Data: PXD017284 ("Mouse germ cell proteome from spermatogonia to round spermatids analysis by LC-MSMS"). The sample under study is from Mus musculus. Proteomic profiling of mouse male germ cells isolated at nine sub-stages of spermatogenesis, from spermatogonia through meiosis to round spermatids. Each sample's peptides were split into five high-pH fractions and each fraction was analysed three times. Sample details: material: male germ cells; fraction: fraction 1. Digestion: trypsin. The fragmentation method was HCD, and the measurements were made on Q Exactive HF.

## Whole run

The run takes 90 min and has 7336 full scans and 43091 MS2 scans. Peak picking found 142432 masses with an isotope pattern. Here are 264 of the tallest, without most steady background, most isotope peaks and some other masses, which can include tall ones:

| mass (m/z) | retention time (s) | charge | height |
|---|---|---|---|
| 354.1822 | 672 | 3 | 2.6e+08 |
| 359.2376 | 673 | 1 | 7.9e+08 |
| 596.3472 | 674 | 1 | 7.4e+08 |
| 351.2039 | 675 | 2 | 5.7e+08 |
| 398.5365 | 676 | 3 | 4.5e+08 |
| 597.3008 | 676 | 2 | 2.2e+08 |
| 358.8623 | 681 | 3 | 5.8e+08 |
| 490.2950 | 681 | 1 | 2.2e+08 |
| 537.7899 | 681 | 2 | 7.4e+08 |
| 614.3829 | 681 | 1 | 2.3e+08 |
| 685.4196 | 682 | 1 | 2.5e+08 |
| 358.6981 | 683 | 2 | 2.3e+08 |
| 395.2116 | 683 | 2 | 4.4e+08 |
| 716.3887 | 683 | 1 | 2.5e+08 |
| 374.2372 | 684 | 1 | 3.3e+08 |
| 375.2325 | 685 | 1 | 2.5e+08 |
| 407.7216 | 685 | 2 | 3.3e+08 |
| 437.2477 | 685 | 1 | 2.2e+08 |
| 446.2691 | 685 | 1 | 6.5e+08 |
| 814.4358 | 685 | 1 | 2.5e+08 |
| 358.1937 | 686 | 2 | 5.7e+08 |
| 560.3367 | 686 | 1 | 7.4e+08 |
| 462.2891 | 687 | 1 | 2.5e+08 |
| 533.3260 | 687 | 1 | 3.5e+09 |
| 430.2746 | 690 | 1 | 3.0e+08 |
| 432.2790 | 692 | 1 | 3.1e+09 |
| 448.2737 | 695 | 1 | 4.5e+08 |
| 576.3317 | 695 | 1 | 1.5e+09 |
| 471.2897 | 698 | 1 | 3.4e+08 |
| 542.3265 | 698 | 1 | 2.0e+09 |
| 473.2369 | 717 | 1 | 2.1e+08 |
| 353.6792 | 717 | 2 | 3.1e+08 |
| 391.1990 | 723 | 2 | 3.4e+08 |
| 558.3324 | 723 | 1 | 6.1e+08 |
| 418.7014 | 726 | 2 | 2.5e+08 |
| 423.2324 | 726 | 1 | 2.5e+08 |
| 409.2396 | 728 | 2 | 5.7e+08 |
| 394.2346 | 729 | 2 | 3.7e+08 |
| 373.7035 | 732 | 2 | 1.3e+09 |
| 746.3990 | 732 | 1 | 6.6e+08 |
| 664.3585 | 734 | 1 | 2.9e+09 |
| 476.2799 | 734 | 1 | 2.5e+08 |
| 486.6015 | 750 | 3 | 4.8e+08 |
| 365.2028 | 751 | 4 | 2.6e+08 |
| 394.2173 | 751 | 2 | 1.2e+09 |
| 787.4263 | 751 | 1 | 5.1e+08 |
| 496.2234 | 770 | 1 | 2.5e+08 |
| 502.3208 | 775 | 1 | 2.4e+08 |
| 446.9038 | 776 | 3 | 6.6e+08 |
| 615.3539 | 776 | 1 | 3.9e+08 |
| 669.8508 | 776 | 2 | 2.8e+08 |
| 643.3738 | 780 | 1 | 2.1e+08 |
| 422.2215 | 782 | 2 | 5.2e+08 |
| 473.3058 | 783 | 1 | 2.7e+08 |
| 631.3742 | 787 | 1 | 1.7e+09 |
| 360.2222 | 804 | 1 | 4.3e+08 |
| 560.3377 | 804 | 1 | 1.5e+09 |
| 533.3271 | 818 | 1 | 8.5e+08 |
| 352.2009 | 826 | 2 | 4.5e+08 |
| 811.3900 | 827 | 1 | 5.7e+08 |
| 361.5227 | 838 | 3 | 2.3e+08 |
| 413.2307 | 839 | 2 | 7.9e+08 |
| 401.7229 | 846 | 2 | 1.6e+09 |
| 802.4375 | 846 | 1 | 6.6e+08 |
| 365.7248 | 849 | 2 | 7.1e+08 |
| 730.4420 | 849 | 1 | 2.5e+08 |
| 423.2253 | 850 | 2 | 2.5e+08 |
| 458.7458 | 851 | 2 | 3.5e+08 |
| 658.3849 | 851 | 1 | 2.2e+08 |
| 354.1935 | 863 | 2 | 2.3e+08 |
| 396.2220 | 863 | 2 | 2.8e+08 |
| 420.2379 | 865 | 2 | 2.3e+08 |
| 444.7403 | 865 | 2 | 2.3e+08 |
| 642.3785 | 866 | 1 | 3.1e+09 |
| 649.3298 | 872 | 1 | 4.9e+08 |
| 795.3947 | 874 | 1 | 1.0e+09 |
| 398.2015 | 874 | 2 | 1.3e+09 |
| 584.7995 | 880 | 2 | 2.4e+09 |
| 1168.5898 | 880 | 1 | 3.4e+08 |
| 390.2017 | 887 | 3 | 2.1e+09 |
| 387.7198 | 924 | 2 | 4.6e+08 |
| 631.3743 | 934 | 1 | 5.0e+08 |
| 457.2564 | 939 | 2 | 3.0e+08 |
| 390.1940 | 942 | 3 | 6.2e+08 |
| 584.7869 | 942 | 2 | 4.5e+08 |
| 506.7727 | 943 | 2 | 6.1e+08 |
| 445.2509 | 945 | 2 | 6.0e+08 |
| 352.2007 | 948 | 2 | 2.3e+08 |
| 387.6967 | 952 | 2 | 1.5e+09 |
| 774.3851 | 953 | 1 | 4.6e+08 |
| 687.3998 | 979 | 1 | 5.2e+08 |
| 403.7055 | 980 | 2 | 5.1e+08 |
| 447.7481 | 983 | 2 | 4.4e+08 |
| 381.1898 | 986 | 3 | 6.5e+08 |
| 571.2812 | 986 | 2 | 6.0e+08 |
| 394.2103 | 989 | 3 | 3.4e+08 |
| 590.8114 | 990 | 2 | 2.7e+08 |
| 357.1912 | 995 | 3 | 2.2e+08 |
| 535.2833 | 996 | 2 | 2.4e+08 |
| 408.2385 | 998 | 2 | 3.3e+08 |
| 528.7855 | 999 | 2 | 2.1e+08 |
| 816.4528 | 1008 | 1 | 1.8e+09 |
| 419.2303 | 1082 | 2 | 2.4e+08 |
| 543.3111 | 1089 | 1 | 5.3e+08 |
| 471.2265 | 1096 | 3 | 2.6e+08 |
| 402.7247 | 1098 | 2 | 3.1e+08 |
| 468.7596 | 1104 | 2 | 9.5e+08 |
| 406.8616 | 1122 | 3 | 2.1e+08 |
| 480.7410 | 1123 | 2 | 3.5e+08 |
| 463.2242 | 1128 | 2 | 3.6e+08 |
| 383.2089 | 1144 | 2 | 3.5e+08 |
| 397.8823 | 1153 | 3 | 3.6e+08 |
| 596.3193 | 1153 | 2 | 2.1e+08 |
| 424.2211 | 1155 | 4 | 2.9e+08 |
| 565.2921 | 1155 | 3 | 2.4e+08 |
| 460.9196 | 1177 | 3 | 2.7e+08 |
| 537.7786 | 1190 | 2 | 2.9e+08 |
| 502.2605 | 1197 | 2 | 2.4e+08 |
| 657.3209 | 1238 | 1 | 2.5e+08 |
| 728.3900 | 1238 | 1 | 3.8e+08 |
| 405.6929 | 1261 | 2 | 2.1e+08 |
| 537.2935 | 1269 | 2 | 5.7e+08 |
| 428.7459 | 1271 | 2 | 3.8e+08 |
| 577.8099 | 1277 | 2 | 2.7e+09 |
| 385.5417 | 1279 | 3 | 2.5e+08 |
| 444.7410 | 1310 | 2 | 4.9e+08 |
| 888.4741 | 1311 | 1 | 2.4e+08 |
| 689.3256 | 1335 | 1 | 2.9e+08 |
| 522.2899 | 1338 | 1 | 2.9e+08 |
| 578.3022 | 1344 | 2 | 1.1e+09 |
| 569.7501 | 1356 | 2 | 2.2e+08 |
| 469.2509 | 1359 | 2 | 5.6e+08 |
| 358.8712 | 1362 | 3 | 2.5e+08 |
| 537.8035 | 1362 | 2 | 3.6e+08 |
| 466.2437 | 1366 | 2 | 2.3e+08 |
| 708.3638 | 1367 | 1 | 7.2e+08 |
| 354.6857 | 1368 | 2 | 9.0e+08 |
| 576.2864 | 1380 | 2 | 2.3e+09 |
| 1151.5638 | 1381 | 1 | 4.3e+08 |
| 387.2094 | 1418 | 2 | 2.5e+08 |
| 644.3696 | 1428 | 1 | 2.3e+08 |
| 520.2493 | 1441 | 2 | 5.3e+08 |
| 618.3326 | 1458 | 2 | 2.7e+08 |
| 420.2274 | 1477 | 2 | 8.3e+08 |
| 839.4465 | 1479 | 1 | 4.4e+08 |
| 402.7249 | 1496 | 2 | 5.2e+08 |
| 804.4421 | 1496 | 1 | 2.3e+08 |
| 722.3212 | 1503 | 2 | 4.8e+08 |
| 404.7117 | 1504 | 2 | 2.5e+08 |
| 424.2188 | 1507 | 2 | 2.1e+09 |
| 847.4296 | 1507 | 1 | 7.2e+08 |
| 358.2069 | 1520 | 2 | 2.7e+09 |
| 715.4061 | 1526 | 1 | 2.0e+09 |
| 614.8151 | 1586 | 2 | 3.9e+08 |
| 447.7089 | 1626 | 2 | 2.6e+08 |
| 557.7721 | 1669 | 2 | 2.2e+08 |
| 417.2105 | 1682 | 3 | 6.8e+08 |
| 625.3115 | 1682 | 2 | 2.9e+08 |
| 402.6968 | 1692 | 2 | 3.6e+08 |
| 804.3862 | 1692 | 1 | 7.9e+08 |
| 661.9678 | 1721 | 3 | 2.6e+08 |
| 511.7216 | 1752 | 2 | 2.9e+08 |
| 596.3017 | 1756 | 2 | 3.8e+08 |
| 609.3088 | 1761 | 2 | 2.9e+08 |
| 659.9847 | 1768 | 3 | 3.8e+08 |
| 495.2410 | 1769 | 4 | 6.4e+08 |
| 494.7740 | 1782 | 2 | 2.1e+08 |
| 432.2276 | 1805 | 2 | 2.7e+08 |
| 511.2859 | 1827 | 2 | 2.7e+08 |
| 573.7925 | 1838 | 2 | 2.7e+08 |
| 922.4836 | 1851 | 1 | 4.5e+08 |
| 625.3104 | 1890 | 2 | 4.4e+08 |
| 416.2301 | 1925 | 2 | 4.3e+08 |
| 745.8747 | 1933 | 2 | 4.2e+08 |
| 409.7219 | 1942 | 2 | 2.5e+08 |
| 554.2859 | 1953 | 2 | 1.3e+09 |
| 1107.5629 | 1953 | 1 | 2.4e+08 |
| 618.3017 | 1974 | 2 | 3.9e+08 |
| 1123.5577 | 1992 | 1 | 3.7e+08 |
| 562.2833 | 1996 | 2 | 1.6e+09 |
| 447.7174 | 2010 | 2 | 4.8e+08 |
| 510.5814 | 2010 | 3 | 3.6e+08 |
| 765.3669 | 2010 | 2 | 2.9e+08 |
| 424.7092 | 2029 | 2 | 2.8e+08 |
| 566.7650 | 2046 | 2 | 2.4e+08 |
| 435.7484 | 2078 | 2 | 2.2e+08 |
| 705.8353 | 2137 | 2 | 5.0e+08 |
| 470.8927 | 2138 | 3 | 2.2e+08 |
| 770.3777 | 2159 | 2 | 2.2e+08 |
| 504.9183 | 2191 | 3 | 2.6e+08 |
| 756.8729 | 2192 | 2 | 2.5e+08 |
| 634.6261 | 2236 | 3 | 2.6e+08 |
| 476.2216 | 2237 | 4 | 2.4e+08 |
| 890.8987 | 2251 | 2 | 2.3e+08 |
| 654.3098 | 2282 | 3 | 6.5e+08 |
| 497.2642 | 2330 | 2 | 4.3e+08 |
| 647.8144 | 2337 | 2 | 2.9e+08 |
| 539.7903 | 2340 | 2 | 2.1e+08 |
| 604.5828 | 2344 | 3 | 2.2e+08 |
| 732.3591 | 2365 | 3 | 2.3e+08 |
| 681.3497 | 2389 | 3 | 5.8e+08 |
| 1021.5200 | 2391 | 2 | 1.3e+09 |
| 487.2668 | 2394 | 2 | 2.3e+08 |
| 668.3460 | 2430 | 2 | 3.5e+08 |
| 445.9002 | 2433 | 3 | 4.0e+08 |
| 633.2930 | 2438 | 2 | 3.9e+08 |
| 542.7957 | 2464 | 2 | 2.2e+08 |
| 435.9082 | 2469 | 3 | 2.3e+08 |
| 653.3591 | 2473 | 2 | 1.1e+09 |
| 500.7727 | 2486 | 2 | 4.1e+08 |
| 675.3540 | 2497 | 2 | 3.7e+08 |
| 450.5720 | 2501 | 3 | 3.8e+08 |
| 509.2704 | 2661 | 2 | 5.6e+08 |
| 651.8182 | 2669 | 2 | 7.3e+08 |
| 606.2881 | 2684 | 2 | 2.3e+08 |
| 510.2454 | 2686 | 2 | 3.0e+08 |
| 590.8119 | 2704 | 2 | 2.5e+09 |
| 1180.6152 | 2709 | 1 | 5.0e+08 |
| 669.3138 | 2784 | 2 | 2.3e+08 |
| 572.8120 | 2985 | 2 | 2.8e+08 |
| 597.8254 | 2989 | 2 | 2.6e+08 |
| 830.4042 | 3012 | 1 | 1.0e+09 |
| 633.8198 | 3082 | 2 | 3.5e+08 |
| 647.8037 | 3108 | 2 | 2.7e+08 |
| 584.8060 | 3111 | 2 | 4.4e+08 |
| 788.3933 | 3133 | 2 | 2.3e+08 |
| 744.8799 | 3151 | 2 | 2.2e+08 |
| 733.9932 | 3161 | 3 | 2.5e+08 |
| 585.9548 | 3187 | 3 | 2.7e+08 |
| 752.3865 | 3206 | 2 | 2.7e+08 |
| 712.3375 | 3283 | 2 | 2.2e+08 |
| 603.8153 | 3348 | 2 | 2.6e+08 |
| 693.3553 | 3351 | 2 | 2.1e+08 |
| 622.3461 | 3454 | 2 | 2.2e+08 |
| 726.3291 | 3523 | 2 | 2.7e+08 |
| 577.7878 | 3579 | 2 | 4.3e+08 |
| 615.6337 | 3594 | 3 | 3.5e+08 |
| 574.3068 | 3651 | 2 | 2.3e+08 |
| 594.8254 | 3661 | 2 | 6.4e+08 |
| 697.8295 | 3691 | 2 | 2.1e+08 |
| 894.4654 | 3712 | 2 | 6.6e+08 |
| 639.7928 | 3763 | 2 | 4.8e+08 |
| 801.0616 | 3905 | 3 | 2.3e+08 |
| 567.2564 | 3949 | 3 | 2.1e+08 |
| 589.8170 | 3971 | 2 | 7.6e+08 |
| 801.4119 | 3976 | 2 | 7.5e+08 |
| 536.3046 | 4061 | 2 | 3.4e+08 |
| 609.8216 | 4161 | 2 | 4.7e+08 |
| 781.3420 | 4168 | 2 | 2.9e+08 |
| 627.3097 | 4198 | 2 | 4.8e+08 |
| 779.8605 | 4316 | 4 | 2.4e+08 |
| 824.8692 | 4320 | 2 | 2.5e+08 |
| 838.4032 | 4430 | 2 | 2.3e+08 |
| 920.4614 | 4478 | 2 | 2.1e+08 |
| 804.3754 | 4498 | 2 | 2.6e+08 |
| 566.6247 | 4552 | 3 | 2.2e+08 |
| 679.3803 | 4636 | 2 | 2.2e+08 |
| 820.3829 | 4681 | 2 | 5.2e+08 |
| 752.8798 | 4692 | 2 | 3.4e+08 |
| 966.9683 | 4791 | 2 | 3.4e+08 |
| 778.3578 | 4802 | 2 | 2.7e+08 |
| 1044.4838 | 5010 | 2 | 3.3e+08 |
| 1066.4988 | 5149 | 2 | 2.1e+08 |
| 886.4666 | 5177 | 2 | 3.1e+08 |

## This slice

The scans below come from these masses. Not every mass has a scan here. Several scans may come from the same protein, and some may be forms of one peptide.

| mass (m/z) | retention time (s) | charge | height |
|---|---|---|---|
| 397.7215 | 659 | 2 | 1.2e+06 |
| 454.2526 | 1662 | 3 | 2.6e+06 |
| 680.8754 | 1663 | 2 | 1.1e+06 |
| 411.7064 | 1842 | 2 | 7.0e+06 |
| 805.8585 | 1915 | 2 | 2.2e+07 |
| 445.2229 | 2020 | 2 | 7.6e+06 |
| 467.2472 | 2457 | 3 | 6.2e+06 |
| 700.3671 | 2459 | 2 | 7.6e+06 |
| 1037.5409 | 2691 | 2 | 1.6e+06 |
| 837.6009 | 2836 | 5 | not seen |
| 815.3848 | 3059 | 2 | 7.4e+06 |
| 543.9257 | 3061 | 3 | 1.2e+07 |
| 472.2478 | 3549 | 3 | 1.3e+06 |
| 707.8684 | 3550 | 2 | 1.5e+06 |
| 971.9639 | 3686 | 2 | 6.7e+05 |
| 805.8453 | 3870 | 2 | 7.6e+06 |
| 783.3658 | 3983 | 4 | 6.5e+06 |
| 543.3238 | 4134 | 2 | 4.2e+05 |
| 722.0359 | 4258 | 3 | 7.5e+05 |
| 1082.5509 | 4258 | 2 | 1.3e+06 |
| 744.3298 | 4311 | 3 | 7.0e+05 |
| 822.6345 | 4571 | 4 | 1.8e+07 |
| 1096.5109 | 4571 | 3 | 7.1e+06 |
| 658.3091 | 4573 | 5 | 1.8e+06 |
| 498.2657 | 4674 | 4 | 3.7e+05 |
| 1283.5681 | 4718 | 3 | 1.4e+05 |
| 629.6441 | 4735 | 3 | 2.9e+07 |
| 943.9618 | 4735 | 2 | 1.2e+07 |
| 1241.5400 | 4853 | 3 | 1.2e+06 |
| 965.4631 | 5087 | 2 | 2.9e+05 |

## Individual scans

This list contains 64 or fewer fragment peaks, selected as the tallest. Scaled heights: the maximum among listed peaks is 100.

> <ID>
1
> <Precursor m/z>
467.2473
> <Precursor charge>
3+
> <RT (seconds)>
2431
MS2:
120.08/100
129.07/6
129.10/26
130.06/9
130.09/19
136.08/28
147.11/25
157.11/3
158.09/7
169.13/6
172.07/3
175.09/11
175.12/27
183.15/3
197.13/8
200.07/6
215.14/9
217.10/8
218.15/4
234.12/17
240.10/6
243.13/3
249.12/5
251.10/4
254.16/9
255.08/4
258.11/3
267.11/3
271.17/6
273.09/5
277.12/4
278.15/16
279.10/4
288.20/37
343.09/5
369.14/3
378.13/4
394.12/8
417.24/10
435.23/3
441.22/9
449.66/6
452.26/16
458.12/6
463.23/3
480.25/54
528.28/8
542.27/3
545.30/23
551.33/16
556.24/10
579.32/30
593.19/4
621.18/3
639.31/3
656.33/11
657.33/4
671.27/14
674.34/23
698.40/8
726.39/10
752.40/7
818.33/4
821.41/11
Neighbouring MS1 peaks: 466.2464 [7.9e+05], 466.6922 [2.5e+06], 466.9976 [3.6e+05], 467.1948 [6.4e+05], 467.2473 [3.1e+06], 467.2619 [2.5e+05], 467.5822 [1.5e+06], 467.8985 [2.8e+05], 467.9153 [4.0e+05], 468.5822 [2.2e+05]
ID: RPPEVFEQEIR
Confidence: very strong
Other contenders: -
Explained peaks:
ion	m/z
imm F	120.08
y1-H2O	157.11
y1-NH3	158.09
y1	175.12
int. EI-CO	215.14
int. EQ-H2O	240.10
int. EI	243.13
int. FE-CO	249.12
b2	254.16
int. EQ	258.11
y2-NH3	271.17
int. FE	277.12
y2	288.20
y3	417.24
a4	452.26
b4-NH3	463.23
b4	480.25
y4-NH3	528.28
y4	545.30
a5	551.33
b5	579.32
y5-H2O	656.33
y5	674.34
a6	698.40
b6	726.39
y6	821.41
Probably co-isolated: NFDDYMK (2+), giving y1 147.11, y2 278.15, y3 441.22, y4 556.24, y5 671.27, y6 818.33

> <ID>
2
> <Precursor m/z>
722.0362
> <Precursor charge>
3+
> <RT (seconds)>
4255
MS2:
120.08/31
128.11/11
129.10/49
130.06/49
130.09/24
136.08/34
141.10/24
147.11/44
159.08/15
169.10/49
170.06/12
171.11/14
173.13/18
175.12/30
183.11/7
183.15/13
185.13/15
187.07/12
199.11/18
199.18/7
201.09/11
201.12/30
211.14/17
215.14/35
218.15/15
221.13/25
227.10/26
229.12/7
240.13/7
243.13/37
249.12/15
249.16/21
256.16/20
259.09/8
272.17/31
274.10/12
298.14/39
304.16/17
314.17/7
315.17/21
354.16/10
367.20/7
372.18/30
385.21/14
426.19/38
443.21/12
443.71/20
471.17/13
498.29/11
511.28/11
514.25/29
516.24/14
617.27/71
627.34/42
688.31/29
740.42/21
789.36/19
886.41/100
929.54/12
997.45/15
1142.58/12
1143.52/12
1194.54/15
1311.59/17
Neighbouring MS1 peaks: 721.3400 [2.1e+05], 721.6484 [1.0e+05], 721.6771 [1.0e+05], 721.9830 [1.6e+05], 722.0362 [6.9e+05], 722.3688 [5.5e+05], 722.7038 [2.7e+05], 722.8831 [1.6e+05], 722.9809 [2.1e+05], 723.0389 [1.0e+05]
ID: IEELAAILPAEQPTAPEEDK
Confidence: very strong
Other contenders: -
Explained peaks:
ion	m/z
y1-H2O	129.10
y1-NH3	130.09
y1	147.11
a2	215.14
b2	243.13
int. LAA	256.16
int. PAE	298.14
int. ELA	314.17
b3-H2O	354.16
int. PTAP	367.20
b3	372.18
int. ELAA	385.21
int. PAEQ	426.19
int. EELA	443.21
y8++	443.71
int. PEED	471.17
y5	617.27
b6	627.34
y6	688.31
b7	740.42
y7	789.36
y8	886.41
y9-NH3	997.45
y10	1143.52
y12	1311.59

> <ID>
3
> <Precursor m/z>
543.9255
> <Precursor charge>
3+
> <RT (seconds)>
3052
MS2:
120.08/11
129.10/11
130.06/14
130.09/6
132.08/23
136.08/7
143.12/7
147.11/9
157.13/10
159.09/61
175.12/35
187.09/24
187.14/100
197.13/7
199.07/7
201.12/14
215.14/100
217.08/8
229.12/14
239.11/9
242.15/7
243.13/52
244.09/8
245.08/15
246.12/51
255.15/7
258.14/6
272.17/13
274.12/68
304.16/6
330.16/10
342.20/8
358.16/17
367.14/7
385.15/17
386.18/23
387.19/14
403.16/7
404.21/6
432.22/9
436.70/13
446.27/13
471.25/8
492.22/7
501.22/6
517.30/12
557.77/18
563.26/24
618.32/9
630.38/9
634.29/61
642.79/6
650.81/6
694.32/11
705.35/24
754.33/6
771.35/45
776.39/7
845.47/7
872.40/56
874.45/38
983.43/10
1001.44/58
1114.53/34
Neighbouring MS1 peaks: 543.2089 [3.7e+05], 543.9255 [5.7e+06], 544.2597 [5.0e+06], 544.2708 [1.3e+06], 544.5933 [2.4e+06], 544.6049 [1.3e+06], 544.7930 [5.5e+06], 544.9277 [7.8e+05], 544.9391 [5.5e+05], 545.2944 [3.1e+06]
ID: IESWLETHAMQER
Confidence: very strong
Other contenders: -
Explained peaks:
ion	m/z
imm W	159.09
y1	175.12
int. ES-H2O	199.07
a2	215.14
int. ES	217.08
int. TH	239.11
b2	243.13
int. SW-CO	246.12
int. SW	274.12
y2	304.16
b3	330.16
int. ESW-H2O	385.15
y6++	386.18
int. ESW	403.16
y3	432.22
y7++	436.70
y8-H2O++	492.22
y8++	501.22
y9++	557.77
y4	563.26
y5	634.29
y10++	650.81
y11++	694.32
y6-NH3	754.33
y6	771.35
y7	872.40
y8-H2O	983.43
y8	1001.44
y9	1114.53
Probably co-isolated: TLDEILQEK (2+), giving y1 147.11, y3 404.21, y4 517.30, y5 630.38, y7 874.45

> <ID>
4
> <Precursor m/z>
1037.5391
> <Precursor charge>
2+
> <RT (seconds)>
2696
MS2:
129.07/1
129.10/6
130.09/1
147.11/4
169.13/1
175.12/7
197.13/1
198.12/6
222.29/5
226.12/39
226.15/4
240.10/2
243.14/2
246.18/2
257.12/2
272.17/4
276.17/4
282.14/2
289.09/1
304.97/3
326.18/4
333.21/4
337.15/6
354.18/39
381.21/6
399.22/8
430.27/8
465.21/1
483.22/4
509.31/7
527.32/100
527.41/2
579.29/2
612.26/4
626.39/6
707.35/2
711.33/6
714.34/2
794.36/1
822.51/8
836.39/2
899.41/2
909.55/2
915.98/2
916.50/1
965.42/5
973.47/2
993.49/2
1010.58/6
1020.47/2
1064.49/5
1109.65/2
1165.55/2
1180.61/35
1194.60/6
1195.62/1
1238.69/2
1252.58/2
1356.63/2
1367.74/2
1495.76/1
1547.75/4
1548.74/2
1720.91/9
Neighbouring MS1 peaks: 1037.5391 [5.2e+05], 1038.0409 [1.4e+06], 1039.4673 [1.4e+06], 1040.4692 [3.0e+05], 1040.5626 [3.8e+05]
ID: PQQPQQEEVTSPVVPPSVK
Confidence: very strong
Other contenders: -
Explained peaks:
ion	m/z
y1-H2O	129.10
y1-NH3	130.09
y1	147.11
int. PV-CO	169.13
int. PV	197.13
a2	198.12
b2	226.12
y2	246.18
int. QQ	257.12
int. PPS	282.14
a3	326.18
y3	333.21
b3-NH3	337.15
b3	354.18
int. VPPS	381.21
y4	430.27
int. PQQE	483.22
y5-H2O	509.31
y5	527.32
b5	579.29
int. PQQEE	612.26
y6	626.39
b6	707.35
int. PQQEEV	711.33
y8	822.51
b7	836.39
y17-H2O++	915.98
b8	965.42
y10	1010.58
b9	1064.49
y11	1109.65
b10	1165.55
y12	1238.69
b11	1252.58
y13	1367.74
b14	1547.75
y16	1720.91

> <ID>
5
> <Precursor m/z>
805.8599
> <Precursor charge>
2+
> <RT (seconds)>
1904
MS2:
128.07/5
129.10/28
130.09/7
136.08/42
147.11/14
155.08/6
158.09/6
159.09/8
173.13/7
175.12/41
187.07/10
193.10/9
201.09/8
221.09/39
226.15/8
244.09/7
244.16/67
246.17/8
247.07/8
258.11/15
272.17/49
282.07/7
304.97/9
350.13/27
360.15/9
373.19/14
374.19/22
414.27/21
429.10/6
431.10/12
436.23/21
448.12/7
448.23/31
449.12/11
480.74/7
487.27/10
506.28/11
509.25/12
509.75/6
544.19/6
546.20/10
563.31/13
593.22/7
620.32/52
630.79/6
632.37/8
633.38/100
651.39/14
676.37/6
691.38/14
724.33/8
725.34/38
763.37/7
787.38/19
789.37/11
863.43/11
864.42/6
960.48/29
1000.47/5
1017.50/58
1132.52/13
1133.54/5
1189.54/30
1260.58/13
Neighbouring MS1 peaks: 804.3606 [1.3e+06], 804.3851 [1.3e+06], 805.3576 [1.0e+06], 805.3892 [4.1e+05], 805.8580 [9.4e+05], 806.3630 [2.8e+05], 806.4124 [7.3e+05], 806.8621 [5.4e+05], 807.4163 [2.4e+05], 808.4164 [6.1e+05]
ID: no peptide assigned

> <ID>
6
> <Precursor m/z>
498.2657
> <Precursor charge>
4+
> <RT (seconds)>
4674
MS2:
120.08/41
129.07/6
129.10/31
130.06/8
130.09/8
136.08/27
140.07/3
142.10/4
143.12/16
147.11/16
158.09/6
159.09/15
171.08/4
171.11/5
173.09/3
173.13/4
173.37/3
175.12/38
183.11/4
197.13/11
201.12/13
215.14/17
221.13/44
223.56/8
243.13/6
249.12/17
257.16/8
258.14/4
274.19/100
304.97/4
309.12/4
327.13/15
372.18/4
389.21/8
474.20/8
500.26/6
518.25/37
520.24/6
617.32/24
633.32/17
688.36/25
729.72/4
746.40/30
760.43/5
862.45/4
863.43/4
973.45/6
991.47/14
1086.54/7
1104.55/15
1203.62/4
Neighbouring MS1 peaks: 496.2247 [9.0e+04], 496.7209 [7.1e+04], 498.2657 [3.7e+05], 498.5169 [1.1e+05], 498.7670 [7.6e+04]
ID: ESQFLKEELVVAVEDVR
Confidence: very strong
Other contenders: -
Explained peaks:
ion	m/z
imm F	120.08
int. VA-CO	143.12
y1-NH3	158.09
int. VA	171.11
y1	175.12
int. EL-CO	215.14
int. EL	243.13
y2-NH3	257.16
int. KE	258.14
y2	274.19
b3-H2O	327.13
int. EEL	372.18
y3	389.21
b4-H2O	474.20
y4	518.25
y5	617.32
y6	688.36
b8-H2O	973.45
b8	991.47
b9-H2O	1086.54
b9	1104.55
b10	1203.62

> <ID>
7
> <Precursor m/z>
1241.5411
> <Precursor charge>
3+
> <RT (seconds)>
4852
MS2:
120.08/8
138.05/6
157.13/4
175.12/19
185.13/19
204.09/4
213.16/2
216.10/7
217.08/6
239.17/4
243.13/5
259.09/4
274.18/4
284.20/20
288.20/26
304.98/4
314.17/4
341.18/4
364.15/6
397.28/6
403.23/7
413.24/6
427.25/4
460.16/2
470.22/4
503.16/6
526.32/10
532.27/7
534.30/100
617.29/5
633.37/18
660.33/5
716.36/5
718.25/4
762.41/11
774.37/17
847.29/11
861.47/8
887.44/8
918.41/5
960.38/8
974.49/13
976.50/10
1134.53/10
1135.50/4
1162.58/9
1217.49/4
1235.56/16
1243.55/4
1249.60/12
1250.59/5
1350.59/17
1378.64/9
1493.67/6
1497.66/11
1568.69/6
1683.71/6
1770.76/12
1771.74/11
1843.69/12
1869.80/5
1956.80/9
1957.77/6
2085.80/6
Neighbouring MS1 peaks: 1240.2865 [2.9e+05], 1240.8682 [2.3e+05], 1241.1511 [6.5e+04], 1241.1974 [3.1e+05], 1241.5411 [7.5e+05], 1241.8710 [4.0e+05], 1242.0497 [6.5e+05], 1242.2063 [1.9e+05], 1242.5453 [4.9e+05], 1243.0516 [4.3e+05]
ID: SQEDEEEISTSPGVSEFVSDAFDTC[+57.0215]SLNQEDLR with an M+2 precursor
Confidence: strong
Other contenders: -
Explained peaks:
ion	m/z
imm F	120.08
y1	175.12
b2	216.10
y2	288.20
int. SPGV	341.18
int. SEF	364.15
y3	403.23
b4	460.16
int. PGVSE	470.22
int. EDEE	503.16
y4	532.27
int. PGVSEF	617.29
y5	660.33
b6	718.25
y6	774.37
b7	847.29
y7	887.44
b8	960.38
y8	974.49
y9	1134.53
b11-H2O	1217.49
y10	1235.56
y22++	1243.55
y11	1350.59
y27-NH3++	1493.67
y12	1497.66
y13	1568.69
y14	1683.71
y15	1770.76
y16	1869.80

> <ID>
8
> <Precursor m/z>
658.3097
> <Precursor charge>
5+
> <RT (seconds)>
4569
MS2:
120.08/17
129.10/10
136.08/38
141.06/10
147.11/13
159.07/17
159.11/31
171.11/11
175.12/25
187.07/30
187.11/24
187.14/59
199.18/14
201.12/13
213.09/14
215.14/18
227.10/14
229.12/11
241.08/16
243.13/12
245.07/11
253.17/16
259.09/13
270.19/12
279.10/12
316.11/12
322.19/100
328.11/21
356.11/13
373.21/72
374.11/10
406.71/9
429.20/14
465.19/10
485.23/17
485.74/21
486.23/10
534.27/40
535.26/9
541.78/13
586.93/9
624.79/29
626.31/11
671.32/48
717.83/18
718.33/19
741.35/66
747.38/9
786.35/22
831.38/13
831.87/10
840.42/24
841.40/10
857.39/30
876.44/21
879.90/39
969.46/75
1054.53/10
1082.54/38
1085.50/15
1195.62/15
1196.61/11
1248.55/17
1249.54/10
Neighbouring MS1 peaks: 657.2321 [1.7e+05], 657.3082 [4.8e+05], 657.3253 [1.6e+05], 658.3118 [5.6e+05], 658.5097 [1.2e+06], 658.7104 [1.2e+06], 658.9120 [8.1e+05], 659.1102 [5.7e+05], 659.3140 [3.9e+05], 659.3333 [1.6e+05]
ID: LRPSGDDVELIGEEEDVSVYDIADHPDFR
Confidence: very strong
Other contenders: -
Explained peaks:
ion	m/z
imm F	120.08
imm Y	136.08
int. GE-CO	159.07
int. VS-CO	159.11
int. IG	171.11
y1	175.12
int. GE	187.07
int. VS	187.11
int. VE-CO	201.12
int. PD	213.09
int. EL-CO	215.14
int. VE	229.12
int. EE-H2O	241.08
int. EL	243.13
b2-NH3	253.17
int. EE	259.09
b2	270.19
int. YD	279.10
int. GEE	316.11
y2	322.19
y7++	429.20
b9++	485.23
y8++	485.74
y4	534.27
b10++	541.78
y10++	624.79
y5	671.32
y12++	717.83
y12++ M+1	718.33
b7	741.35
y6	786.35
b8	840.42
y7	857.39
b9	969.46
b10	1082.54
y9	1085.50
b11	1195.62
y10	1248.55

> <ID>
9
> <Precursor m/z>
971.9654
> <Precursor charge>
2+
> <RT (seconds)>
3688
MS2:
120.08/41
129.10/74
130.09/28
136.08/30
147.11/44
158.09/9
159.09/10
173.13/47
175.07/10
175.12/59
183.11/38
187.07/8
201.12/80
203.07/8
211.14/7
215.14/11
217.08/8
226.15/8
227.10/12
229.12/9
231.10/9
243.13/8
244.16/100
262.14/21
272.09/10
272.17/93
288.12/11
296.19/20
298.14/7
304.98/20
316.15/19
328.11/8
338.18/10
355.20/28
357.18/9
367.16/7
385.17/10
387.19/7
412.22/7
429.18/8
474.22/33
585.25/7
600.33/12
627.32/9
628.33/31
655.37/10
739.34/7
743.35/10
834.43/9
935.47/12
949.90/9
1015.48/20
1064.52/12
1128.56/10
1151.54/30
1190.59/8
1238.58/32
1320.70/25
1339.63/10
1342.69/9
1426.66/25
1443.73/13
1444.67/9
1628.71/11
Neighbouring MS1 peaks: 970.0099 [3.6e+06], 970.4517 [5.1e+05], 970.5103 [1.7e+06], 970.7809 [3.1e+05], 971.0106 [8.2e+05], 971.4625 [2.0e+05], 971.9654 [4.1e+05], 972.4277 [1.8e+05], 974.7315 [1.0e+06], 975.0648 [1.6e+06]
ID: LSLN[+0.9840]SSTSSETSFNLEPK with an M+1 precursor
Confidence: strong
Other contenders: -
Explained peaks:
ion	m/z
imm F	120.08
y1-H2O	129.10
y1-NH3	130.09
y1	147.11
a2	173.13
int. SS	175.07
b2-H2O	183.11
b2	201.12
int. N[+0.9840]S	203.07
int. LE-CO	215.14
int. SE	217.08
y2-H2O	226.15
int. EP	227.10
int. LN[+0.9840]	229.12
int. ET	231.10
int. LE	243.13
y2	244.16
b3-H2O	296.19
y3-H2O	355.20
int. NLE	357.18
y5	600.33
y7	834.43
y8	935.47
y9	1064.52
y10	1151.54
y11	1238.58
y12	1339.63
y13	1426.66
y15	1628.71

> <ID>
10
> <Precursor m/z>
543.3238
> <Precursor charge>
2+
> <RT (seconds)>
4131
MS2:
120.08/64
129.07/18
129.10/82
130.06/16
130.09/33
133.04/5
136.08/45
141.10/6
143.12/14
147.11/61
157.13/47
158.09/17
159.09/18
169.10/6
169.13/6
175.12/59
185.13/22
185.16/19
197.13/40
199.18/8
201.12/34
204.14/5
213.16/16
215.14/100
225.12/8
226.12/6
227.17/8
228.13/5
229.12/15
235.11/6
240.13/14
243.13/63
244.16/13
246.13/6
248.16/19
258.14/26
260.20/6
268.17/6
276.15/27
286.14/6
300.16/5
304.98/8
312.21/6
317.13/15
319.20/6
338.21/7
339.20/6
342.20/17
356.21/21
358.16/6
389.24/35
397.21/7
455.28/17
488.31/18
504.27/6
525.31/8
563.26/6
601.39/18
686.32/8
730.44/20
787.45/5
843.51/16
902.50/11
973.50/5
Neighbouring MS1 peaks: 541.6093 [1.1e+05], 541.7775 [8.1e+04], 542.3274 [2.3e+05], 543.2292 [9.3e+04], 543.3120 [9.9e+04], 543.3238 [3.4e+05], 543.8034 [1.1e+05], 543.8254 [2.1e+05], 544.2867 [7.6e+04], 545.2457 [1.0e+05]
ID: EILELVIEK
Confidence: very strong
Other contenders: -
Explained peaks:
ion	m/z
y1-H2O	129.10
y1-NH3	130.09
y1	147.11
a2	215.14
b2-H2O	225.12
b2	243.13
y2-H2O	258.14
y2	276.15
b3-H2O	338.21
int. ELV	342.20
b3	356.21
y3	389.24
int. LELV	455.28
y4	488.31
y5	601.39
y6	730.44
y7	843.51

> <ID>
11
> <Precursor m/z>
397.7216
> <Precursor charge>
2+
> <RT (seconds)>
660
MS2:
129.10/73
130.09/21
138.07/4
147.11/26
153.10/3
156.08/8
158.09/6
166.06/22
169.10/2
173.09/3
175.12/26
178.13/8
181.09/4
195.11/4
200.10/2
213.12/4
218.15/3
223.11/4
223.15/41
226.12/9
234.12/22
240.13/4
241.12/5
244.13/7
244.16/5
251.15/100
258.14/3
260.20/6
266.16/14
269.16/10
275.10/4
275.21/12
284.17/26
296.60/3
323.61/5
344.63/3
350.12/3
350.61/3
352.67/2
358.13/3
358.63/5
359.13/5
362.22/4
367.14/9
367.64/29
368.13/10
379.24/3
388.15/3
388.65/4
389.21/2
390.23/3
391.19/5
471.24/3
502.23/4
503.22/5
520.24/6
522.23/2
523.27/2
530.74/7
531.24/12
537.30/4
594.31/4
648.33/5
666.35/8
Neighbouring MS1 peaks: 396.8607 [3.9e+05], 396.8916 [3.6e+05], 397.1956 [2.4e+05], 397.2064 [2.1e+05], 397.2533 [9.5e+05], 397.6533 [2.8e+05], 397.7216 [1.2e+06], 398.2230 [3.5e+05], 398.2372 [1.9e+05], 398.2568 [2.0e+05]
ID: unknown

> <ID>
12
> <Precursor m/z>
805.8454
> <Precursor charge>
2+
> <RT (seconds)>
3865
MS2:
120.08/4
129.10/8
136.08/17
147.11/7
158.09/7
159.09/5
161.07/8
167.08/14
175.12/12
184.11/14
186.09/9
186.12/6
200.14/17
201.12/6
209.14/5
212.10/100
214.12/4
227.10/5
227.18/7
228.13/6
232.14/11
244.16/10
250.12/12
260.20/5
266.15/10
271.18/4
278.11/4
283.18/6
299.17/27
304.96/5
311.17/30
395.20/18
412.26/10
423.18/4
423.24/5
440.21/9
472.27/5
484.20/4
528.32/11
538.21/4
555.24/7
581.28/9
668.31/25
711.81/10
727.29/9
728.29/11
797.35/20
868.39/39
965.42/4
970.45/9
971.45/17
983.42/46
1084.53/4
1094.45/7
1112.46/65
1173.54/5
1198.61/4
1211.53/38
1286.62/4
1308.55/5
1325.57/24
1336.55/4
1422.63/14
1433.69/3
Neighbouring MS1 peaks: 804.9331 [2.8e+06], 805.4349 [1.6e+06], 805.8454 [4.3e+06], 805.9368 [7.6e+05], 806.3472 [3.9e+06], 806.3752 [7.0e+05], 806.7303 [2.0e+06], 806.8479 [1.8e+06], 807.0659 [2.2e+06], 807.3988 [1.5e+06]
ID: GMPNVEDAESWYGR
Confidence: very strong
Other contenders: -
Explained peaks:
ion	m/z
imm Y	136.08
y1-NH3	158.09
imm W	159.09
a2	161.07
y1	175.12
int. PN-CO	184.11
int. NV-CO	186.12
int. PN	212.10
int. NV	214.12
y2	232.14
int. PNV	311.17
y3	395.20
int. PNVE	440.21
int. PNVED	555.24
y4	581.28
y5	668.31
y12++	711.81
y6	797.35
y7	868.39
y8	983.42
y9-H2O	1094.45
y9	1112.46
y10	1211.53
y11-NH3	1308.55
y11	1325.57
y12	1422.63

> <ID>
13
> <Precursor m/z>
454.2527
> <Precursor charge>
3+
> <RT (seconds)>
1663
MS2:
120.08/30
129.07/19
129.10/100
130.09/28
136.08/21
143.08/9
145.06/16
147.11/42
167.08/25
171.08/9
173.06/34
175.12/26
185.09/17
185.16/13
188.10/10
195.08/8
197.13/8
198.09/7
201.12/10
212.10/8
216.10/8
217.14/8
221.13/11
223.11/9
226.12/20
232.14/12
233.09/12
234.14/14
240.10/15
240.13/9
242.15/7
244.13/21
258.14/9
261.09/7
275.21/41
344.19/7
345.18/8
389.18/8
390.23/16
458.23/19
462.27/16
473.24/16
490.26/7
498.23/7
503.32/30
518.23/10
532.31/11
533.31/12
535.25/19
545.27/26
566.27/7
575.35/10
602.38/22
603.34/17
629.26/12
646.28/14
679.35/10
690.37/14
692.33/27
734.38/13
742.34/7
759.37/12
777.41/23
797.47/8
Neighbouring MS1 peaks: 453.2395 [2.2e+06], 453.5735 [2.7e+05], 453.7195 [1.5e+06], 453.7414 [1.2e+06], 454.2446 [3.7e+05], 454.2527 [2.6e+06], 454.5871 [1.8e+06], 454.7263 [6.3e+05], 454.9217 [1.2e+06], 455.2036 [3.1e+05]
ID: KEMEQLVLDKK
Confidence: very strong
Other contenders: -
Explained peaks:
ion	m/z
y1-H2O	129.10
y1-NH3	130.09
y1	147.11
b2-H2O	240.13
b2	258.14
y2	275.21
b3	389.18
y3	390.23
y4	503.32
b4	518.23
y5	602.38
b5-NH3	629.26
b5	646.28
b6-NH3	742.34
b6	759.37

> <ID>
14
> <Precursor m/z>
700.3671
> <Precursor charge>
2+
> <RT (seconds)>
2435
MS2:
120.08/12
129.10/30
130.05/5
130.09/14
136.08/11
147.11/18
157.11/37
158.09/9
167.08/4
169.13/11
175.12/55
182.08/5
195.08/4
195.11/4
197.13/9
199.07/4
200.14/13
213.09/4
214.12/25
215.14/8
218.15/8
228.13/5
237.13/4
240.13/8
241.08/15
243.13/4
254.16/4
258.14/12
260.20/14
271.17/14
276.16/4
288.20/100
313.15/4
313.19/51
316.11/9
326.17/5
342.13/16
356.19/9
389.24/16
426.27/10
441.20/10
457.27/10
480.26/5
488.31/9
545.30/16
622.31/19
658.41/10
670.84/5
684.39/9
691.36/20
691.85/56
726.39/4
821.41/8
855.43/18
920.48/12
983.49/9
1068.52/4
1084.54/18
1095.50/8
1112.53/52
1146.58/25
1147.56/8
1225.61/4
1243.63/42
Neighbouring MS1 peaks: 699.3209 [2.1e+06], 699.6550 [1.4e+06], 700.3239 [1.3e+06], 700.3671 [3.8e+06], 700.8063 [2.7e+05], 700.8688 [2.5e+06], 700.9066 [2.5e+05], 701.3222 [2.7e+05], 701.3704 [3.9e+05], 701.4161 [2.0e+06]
The same neutral mass as scan 1, in a different charge state and at about the same time. Shared peaks include scan 1's b2, b4, b6, y1, y2, y4 and y6.
ID: RPPEVFEQEIR
Confidence: very strong
Other contenders: -
Explained peaks:
ion	m/z
imm F	120.08
y1-H2O	157.11
y1-NH3	158.09
y1	175.12
int. PP	195.11
int. EI-CO	215.14
b2-NH3	237.13
int. EI	243.13
b2	254.16
y2-NH3	271.17
y2	288.20
int. PEV	326.17
b4	480.26
y4	545.30
y10++	622.31
precursor-H2O++	691.36
precursor-NH3++	691.85
b6	726.39
y6	821.41
b7	855.43
y7	920.48
b8	983.49
a9	1084.54
b9-NH3	1095.50
b9	1112.53
y9	1146.58
b10	1225.61
y10	1243.63

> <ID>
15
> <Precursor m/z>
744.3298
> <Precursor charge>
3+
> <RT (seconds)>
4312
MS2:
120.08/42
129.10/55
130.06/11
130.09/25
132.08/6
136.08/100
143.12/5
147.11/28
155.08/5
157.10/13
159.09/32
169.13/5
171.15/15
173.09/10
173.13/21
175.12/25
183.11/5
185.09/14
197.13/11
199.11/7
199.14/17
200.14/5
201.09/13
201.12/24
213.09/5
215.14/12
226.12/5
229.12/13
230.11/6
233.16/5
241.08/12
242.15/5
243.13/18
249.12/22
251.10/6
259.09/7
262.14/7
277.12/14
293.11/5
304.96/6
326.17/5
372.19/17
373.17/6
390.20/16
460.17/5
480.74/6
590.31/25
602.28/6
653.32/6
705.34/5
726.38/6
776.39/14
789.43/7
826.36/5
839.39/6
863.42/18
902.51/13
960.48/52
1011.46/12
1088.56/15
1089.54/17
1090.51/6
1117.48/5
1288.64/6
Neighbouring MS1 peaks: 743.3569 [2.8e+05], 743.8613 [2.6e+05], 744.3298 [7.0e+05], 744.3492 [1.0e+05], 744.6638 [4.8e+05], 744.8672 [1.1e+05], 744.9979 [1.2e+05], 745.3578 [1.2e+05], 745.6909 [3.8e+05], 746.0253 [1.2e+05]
ID: EFLETQDDYEPSWSLQDK with an M+1 precursor
Confidence: very strong
Other contenders: -
Explained peaks:
ion	m/z
imm F	120.08
y1-H2O	129.10
y1-NH3	130.09
imm Y	136.08
y1	147.11
int. PS-CO	157.10
imm W	159.09
int. SL-CO	173.13
int. SL-H2O	183.11
int. PS	185.09
int. SL	201.12
int. LE-CO	215.14
int. TQ	230.11
int. LQ	242.15
int. LE	243.13
a2	249.12
y2	262.14
b2	277.12
int. YE	293.11
b3-H2O	372.19
y3-NH3	373.17
b3	390.20
int. TQDD	460.17
y8++	480.74
y5	590.31
b5-H2O	602.28
y6	776.39
y7	863.42
y8	960.48

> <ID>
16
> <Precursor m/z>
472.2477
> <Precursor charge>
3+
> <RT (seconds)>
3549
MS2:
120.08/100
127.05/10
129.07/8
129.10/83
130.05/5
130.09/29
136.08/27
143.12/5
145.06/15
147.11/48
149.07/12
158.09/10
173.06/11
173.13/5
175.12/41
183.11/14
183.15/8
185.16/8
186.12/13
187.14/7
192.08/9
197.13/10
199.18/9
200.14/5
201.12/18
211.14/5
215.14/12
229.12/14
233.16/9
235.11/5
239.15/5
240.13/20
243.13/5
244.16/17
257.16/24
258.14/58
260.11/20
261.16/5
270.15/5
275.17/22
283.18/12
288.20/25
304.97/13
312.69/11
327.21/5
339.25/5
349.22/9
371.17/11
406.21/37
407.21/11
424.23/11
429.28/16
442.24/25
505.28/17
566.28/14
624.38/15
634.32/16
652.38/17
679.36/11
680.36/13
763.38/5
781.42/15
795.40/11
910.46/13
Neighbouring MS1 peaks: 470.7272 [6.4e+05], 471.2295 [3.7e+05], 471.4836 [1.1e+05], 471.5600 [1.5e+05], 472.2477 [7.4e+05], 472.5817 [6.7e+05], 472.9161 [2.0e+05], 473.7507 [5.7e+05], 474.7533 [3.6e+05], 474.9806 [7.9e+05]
ID: DGLRPLEEVMQK
Confidence: very strong
Other contenders: -
Explained peaks:
ion	m/z
y1-H2O	129.10
y1-NH3	130.09
a2	145.06
y1	147.11
b2	173.06
y2-H2O	257.16
a3	258.14
b5++	270.15
y2	275.17
int. GLR	327.21
y3	406.21
b4-H2O	424.23
b4	442.24
y4	505.28
a6	624.38
y5	634.32
b6	652.38
b7	781.42
b8	910.46

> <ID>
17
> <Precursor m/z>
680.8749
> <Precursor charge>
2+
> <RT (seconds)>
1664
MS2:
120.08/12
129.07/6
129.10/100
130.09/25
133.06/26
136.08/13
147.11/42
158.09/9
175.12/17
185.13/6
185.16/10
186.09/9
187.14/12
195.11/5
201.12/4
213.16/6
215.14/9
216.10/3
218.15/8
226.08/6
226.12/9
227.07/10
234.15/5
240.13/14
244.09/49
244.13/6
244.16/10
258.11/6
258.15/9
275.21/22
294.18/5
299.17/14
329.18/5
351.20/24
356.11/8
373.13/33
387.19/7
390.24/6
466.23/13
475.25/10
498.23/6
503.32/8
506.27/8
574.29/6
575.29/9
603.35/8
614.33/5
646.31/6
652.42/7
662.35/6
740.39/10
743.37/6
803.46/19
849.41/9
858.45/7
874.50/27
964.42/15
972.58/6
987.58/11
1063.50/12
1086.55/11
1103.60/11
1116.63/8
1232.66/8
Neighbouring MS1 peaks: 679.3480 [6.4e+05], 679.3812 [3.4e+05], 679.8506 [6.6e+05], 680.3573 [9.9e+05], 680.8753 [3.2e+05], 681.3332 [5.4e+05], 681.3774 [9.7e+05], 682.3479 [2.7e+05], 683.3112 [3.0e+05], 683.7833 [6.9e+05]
The same neutral mass as scan 13, in a different charge state and at about the same time. Shared peaks include scan 13's b2, y1, y2, y3 and y4.
ID: KEMEQLVLDKK
Confidence: very strong
Other contenders: -
Explained peaks:
ion	m/z
y1-H2O	129.10
y1-NH3	130.09
y1	147.11
b2-H2O	240.13
b2	258.15
y2	275.21
y3	390.24
y4	503.32
b7	858.45
y8	972.58
b9	1086.55
y9	1103.60
y10	1232.66
Probably co-isolated: DQELASLKEQAK (2+), giving y2 218.15, b2 244.09, b3 373.13, y4 475.25, y5 603.35, y7 803.46, y8 874.50, y9 987.58, y10 1116.63

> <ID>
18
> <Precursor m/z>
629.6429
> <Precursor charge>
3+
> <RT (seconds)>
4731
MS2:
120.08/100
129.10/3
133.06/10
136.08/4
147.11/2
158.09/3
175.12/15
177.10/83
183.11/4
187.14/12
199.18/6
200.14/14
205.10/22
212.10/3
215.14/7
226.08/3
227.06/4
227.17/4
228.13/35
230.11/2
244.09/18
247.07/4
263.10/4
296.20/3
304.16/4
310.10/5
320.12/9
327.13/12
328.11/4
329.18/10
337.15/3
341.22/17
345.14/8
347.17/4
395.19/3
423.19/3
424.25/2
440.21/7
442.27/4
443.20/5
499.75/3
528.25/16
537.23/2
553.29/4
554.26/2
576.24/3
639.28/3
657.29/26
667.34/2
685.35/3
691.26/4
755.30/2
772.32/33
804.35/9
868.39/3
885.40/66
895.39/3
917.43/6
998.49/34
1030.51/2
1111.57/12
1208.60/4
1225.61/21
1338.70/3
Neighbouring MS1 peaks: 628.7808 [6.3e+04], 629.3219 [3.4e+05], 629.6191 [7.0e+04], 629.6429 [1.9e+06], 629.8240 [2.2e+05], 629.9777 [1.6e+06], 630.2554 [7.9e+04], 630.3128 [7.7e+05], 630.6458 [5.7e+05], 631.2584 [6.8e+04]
ID: GFDQTINLILDESHER
Confidence: very strong
Other contenders: -
Explained peaks:
ion	m/z
imm F	120.08
y1-NH3	158.09
y1	175.12
a2	177.10
int. TI-CO	187.14
int. LI-CO	199.18
int. IN-CO	200.14
b2	205.10
int. QT-H2O	212.10
int. TI	215.14
int. LI	227.17
int. IN	228.13
int. QT	230.11
int. DQ	244.09
int. FD	263.10
y2	304.16
b3	320.12
int. DQT-H2O	327.13
int. TIN	329.18
int. INL	341.22
int. DQT	345.14
int. TINL	442.27
y7++	443.20
y8++	499.75
y4	528.25
y5-H2O	639.28
y5	657.29
y6	772.32
y7	885.40
y8	998.49
y9	1111.57
y10	1225.61
y11	1338.70

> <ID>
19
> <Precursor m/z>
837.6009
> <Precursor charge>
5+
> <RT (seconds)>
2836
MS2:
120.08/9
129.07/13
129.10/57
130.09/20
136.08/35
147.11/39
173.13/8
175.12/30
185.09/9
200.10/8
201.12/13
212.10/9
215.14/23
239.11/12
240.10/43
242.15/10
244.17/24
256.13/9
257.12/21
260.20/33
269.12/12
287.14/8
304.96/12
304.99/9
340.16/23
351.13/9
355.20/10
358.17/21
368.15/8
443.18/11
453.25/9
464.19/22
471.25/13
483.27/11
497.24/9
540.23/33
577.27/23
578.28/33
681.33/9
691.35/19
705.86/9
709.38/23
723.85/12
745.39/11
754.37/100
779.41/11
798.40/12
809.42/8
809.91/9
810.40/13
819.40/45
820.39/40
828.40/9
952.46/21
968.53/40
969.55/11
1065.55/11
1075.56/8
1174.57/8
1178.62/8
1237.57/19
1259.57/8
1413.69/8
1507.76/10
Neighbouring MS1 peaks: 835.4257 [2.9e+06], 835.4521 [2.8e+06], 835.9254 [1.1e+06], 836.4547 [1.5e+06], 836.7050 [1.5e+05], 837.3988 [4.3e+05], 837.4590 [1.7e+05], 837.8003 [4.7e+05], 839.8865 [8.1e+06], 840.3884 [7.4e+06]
ID: LSAGAAPSEESPERPVEPTEEQQQQPPTEDPQFLHQAK with an M+1 precursor
Confidence: weak
Other contenders: -
Explained peaks:
ion	m/z
imm F	120.08
y1-H2O	129.10
y1-NH3	130.09
y1	147.11
a2	173.13
int. AGA	200.10
b2	201.12
a3	244.17
int. APS	256.13
int. SAGA	287.14
int. PSEE	443.18
b6-H2O	453.25
b6	471.25
y4	483.27
int. PPTED	540.23
y12++	705.86
y13++	754.37
y14-NH3++	809.91
y8	968.53
y9-H2O	1065.55
y13	1507.76

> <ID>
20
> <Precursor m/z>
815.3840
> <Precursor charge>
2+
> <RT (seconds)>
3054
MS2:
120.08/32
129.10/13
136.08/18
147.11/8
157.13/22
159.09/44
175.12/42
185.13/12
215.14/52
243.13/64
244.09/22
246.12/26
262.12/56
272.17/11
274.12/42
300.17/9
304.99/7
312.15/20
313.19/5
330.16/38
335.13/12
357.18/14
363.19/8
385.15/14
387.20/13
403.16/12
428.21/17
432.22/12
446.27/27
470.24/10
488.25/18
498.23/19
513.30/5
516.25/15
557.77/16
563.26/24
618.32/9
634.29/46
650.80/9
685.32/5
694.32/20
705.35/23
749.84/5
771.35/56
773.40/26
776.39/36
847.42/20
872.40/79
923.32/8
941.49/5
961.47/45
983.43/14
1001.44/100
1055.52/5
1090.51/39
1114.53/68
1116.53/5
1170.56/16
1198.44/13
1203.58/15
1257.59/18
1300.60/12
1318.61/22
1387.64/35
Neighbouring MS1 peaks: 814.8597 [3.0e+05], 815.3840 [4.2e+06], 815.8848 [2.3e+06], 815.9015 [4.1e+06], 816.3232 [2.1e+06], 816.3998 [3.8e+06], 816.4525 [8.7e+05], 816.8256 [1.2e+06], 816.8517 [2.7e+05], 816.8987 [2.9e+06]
The same neutral mass as scan 3, at another charge and at about the same time. The peaks in common include scan 3's y5, y6, y7, y8, y9, y9++, y10++ and y11++.
ID: IESWLETHAMQER
Confidence: very strong
Other contenders: -
Explained peaks:
ion	m/z
imm W	159.09
y1	175.12
a2	215.14
b2	243.13
int. SW-CO	246.12
int. WL-CO	272.17
int. SW	274.12
int. WL	300.17
b3-H2O	312.15
b3	330.16
int. ESW-H2O	385.15
int. SWL	387.20
int. ESW	403.16
y3	432.22
a4	488.25
b4-H2O	498.23
b4	516.25
y9++	557.77
y4	563.26
y5	634.29
y10++	650.80
y11-H2O++	685.32
y11++	694.32
y12-H2O++	749.84
y6	771.35
y7	872.40
y8-H2O	983.43
y8	1001.44
y9	1114.53
y10	1300.60
y11	1387.64
Probably co-isolated: ALQDLENAASGDATVR (2+), giving b2 185.13, b3 313.19, b4 428.21, y4 446.27, y6 618.32, y7 705.35, y8 776.39, y9 847.42, y10 961.47, y11 1090.51, y12 1203.58, y13 1318.61

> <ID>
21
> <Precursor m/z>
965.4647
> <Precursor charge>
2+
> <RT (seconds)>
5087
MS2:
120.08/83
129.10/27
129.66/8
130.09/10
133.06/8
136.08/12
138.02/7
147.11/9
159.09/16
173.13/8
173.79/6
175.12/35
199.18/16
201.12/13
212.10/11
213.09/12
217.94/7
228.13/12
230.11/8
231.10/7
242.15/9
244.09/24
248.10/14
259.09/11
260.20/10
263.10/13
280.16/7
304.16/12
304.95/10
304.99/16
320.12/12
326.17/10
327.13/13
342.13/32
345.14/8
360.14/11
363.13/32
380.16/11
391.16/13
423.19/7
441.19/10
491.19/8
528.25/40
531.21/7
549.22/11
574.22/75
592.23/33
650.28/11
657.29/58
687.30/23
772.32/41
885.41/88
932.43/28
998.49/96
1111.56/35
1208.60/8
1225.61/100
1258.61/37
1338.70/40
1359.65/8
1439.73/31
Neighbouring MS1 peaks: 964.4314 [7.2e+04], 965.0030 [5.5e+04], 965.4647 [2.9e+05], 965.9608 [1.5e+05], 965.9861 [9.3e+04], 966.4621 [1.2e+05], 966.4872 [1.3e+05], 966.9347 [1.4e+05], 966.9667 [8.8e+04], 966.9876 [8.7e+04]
Relative to scan 18, the neutral mass is about 43.01 Da heavier. Recurring here: scan 18's y4, y5, y6, y7, y8, y9, y10 and y11. Shifted by that mass: that scan's b2 to 248.10, b3 to 363.13.
ID: [+43.0058]-GFDQTINLILDESHER
Confidence: strong
Other contenders: -
Explained peaks:
ion	m/z
imm F	120.08
y1	175.12
int. QT-H2O	212.10
int. IN	228.13
int. QT	230.11
int. DQ	244.09
b2	248.10
int. FD	263.10
y2	304.16
int. DQT-H2O	327.13
int. DQT	345.14
b3	363.13
int. FDQ	391.16
b4	491.19
y4	528.25
b5-H2O	574.22
b5	592.23
y5	657.29
b6-H2O	687.30
y6	772.32
y7	885.41
b8	932.43
y8	998.49
y9	1111.56
y10-NH3	1208.60
y10	1225.61
y11	1338.70
y12	1439.73

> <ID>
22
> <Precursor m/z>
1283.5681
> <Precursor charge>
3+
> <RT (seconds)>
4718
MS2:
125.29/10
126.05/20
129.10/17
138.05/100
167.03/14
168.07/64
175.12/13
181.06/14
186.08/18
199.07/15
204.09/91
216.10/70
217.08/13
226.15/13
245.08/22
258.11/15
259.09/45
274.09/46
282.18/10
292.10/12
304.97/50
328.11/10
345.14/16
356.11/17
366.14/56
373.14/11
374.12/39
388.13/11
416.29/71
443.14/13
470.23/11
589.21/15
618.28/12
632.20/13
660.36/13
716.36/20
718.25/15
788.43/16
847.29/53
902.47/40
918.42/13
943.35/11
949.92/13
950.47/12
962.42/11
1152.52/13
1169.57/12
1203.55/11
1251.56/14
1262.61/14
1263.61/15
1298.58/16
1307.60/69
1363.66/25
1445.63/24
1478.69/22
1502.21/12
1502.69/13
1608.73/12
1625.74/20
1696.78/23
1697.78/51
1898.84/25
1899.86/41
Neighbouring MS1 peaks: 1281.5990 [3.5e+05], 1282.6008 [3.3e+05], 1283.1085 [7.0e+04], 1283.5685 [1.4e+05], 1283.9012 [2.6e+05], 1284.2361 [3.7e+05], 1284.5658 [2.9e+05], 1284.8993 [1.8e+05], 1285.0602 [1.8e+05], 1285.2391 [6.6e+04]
ID: SQEDEEEISTSPGVSEFVSDAFDTC[+57.0215]SLNQEDLRK
Confidence: strong
Other contenders: -
Explained peaks:
ion	m/z
y1-H2O	129.10
b2-NH3	199.07
b2	216.10
b3-NH3	328.11
b3	345.14
int. EDE-H2O	356.11
int. EDE	374.12
int. EEE	388.13
y3	416.29
b4-NH3	443.14
b5	589.21
y5	660.36
b6	718.25
y6	788.43
b7	847.29
y7	902.47
b8-NH3	943.35
y16++	949.92
y10	1262.61
y10 M+1	1263.61
y23-H2O++	1298.58
y23++	1307.60
y11	1363.66
y12	1478.69
y13-NH3	1608.73
y13	1625.74
y14	1696.78
y16	1898.84

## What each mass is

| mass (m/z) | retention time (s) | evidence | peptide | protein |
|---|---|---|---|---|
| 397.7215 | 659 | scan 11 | unassigned | - |
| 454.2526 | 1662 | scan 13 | KEMEQLVLDKK | Syap1 |
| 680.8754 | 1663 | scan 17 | KEMEQLVLDKK | Syap1 |
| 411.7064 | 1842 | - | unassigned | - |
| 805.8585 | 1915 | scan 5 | unassigned | - |
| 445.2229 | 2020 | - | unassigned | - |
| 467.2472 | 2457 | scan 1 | RPPEVFEQEIR | Ube2o |
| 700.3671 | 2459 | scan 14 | RPPEVFEQEIR | Ube2o |
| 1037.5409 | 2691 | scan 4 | PQQPQQEEVTSPVVPPSVK | Nrbp1 |
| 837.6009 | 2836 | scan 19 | LSAGAAPSEESPERPVEPTEEQQQQPPTEDPQFLHQAK with an M+1 precursor (uncertain) | Syap1, if the peptide is right |
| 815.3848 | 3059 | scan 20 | IESWLETHAMQER | Ube2o |
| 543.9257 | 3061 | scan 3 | IESWLETHAMQER | Ube2o |
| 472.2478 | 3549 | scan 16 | DGLRPLEEVMQK | Dus2 |
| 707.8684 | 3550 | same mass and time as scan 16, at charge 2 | DGLRPLEEVMQK | Dus2 |
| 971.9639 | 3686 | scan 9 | LSLN[+0.9840]SSTSSETSFNLEPK with an M+1 precursor | Haus6 |
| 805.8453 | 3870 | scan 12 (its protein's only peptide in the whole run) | GMPNVEDAESWYGR | Tktl1 (rests on one peptide) |
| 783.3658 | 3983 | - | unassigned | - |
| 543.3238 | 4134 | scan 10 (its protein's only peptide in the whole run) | EILELVIEK | Rrn3 (rests on one peptide) |
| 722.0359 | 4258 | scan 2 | IEELAAILPAEQPTAPEEDK | Ube2o |
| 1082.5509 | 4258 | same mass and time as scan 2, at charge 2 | IEELAAILPAEQPTAPEEDK | Ube2o |
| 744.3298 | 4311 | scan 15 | EFLETQDDYEPSWSLQDK with an M+1 precursor | Arfgap1 |
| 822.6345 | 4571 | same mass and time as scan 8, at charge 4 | LRPSGDDVELIGEEEDVSVYDIADHPDFR | Ube2o |
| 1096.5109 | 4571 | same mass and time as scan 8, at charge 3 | LRPSGDDVELIGEEEDVSVYDIADHPDFR | Ube2o |
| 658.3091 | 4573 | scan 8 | LRPSGDDVELIGEEEDVSVYDIADHPDFR | Ube2o |
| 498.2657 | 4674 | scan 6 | ESQFLKEELVVAVEDVR | Ctnna1 |
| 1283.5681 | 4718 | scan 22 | SQEDEEEISTSPGVSEFVSDAFDTC[+57.0215]SLNQEDLRK | Syap1 |
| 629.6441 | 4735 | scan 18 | GFDQTINLILDESHER | Lsm8 |
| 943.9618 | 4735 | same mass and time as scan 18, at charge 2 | GFDQTINLILDESHER | Lsm8 |
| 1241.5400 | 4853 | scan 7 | SQEDEEEISTSPGVSEFVSDAFDTC[+57.0215]SLNQEDLR with an M+2 precursor | Syap1 |
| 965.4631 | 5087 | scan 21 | [+43.0058]-GFDQTINLILDESHER | Lsm8 |

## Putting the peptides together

- Scans 1, 2, 3, 8, 14 and 20: 4 peptides of (E3-independent) E2 ubiquitin-conjugating enzyme UBE2O (Ube2o, Q6ZPJ3). These scans cover residues 619-647, 750-769, 1115-1125 and 1139-1151 of its 1288 residues.
- Scans 7, 13, 17 and 22: 3 peptides of Synapse-associated protein 1 (Syap1, Q9D5V6). These scans cover residues 273-316 of its 365 residues. Scan 19 may belong here too.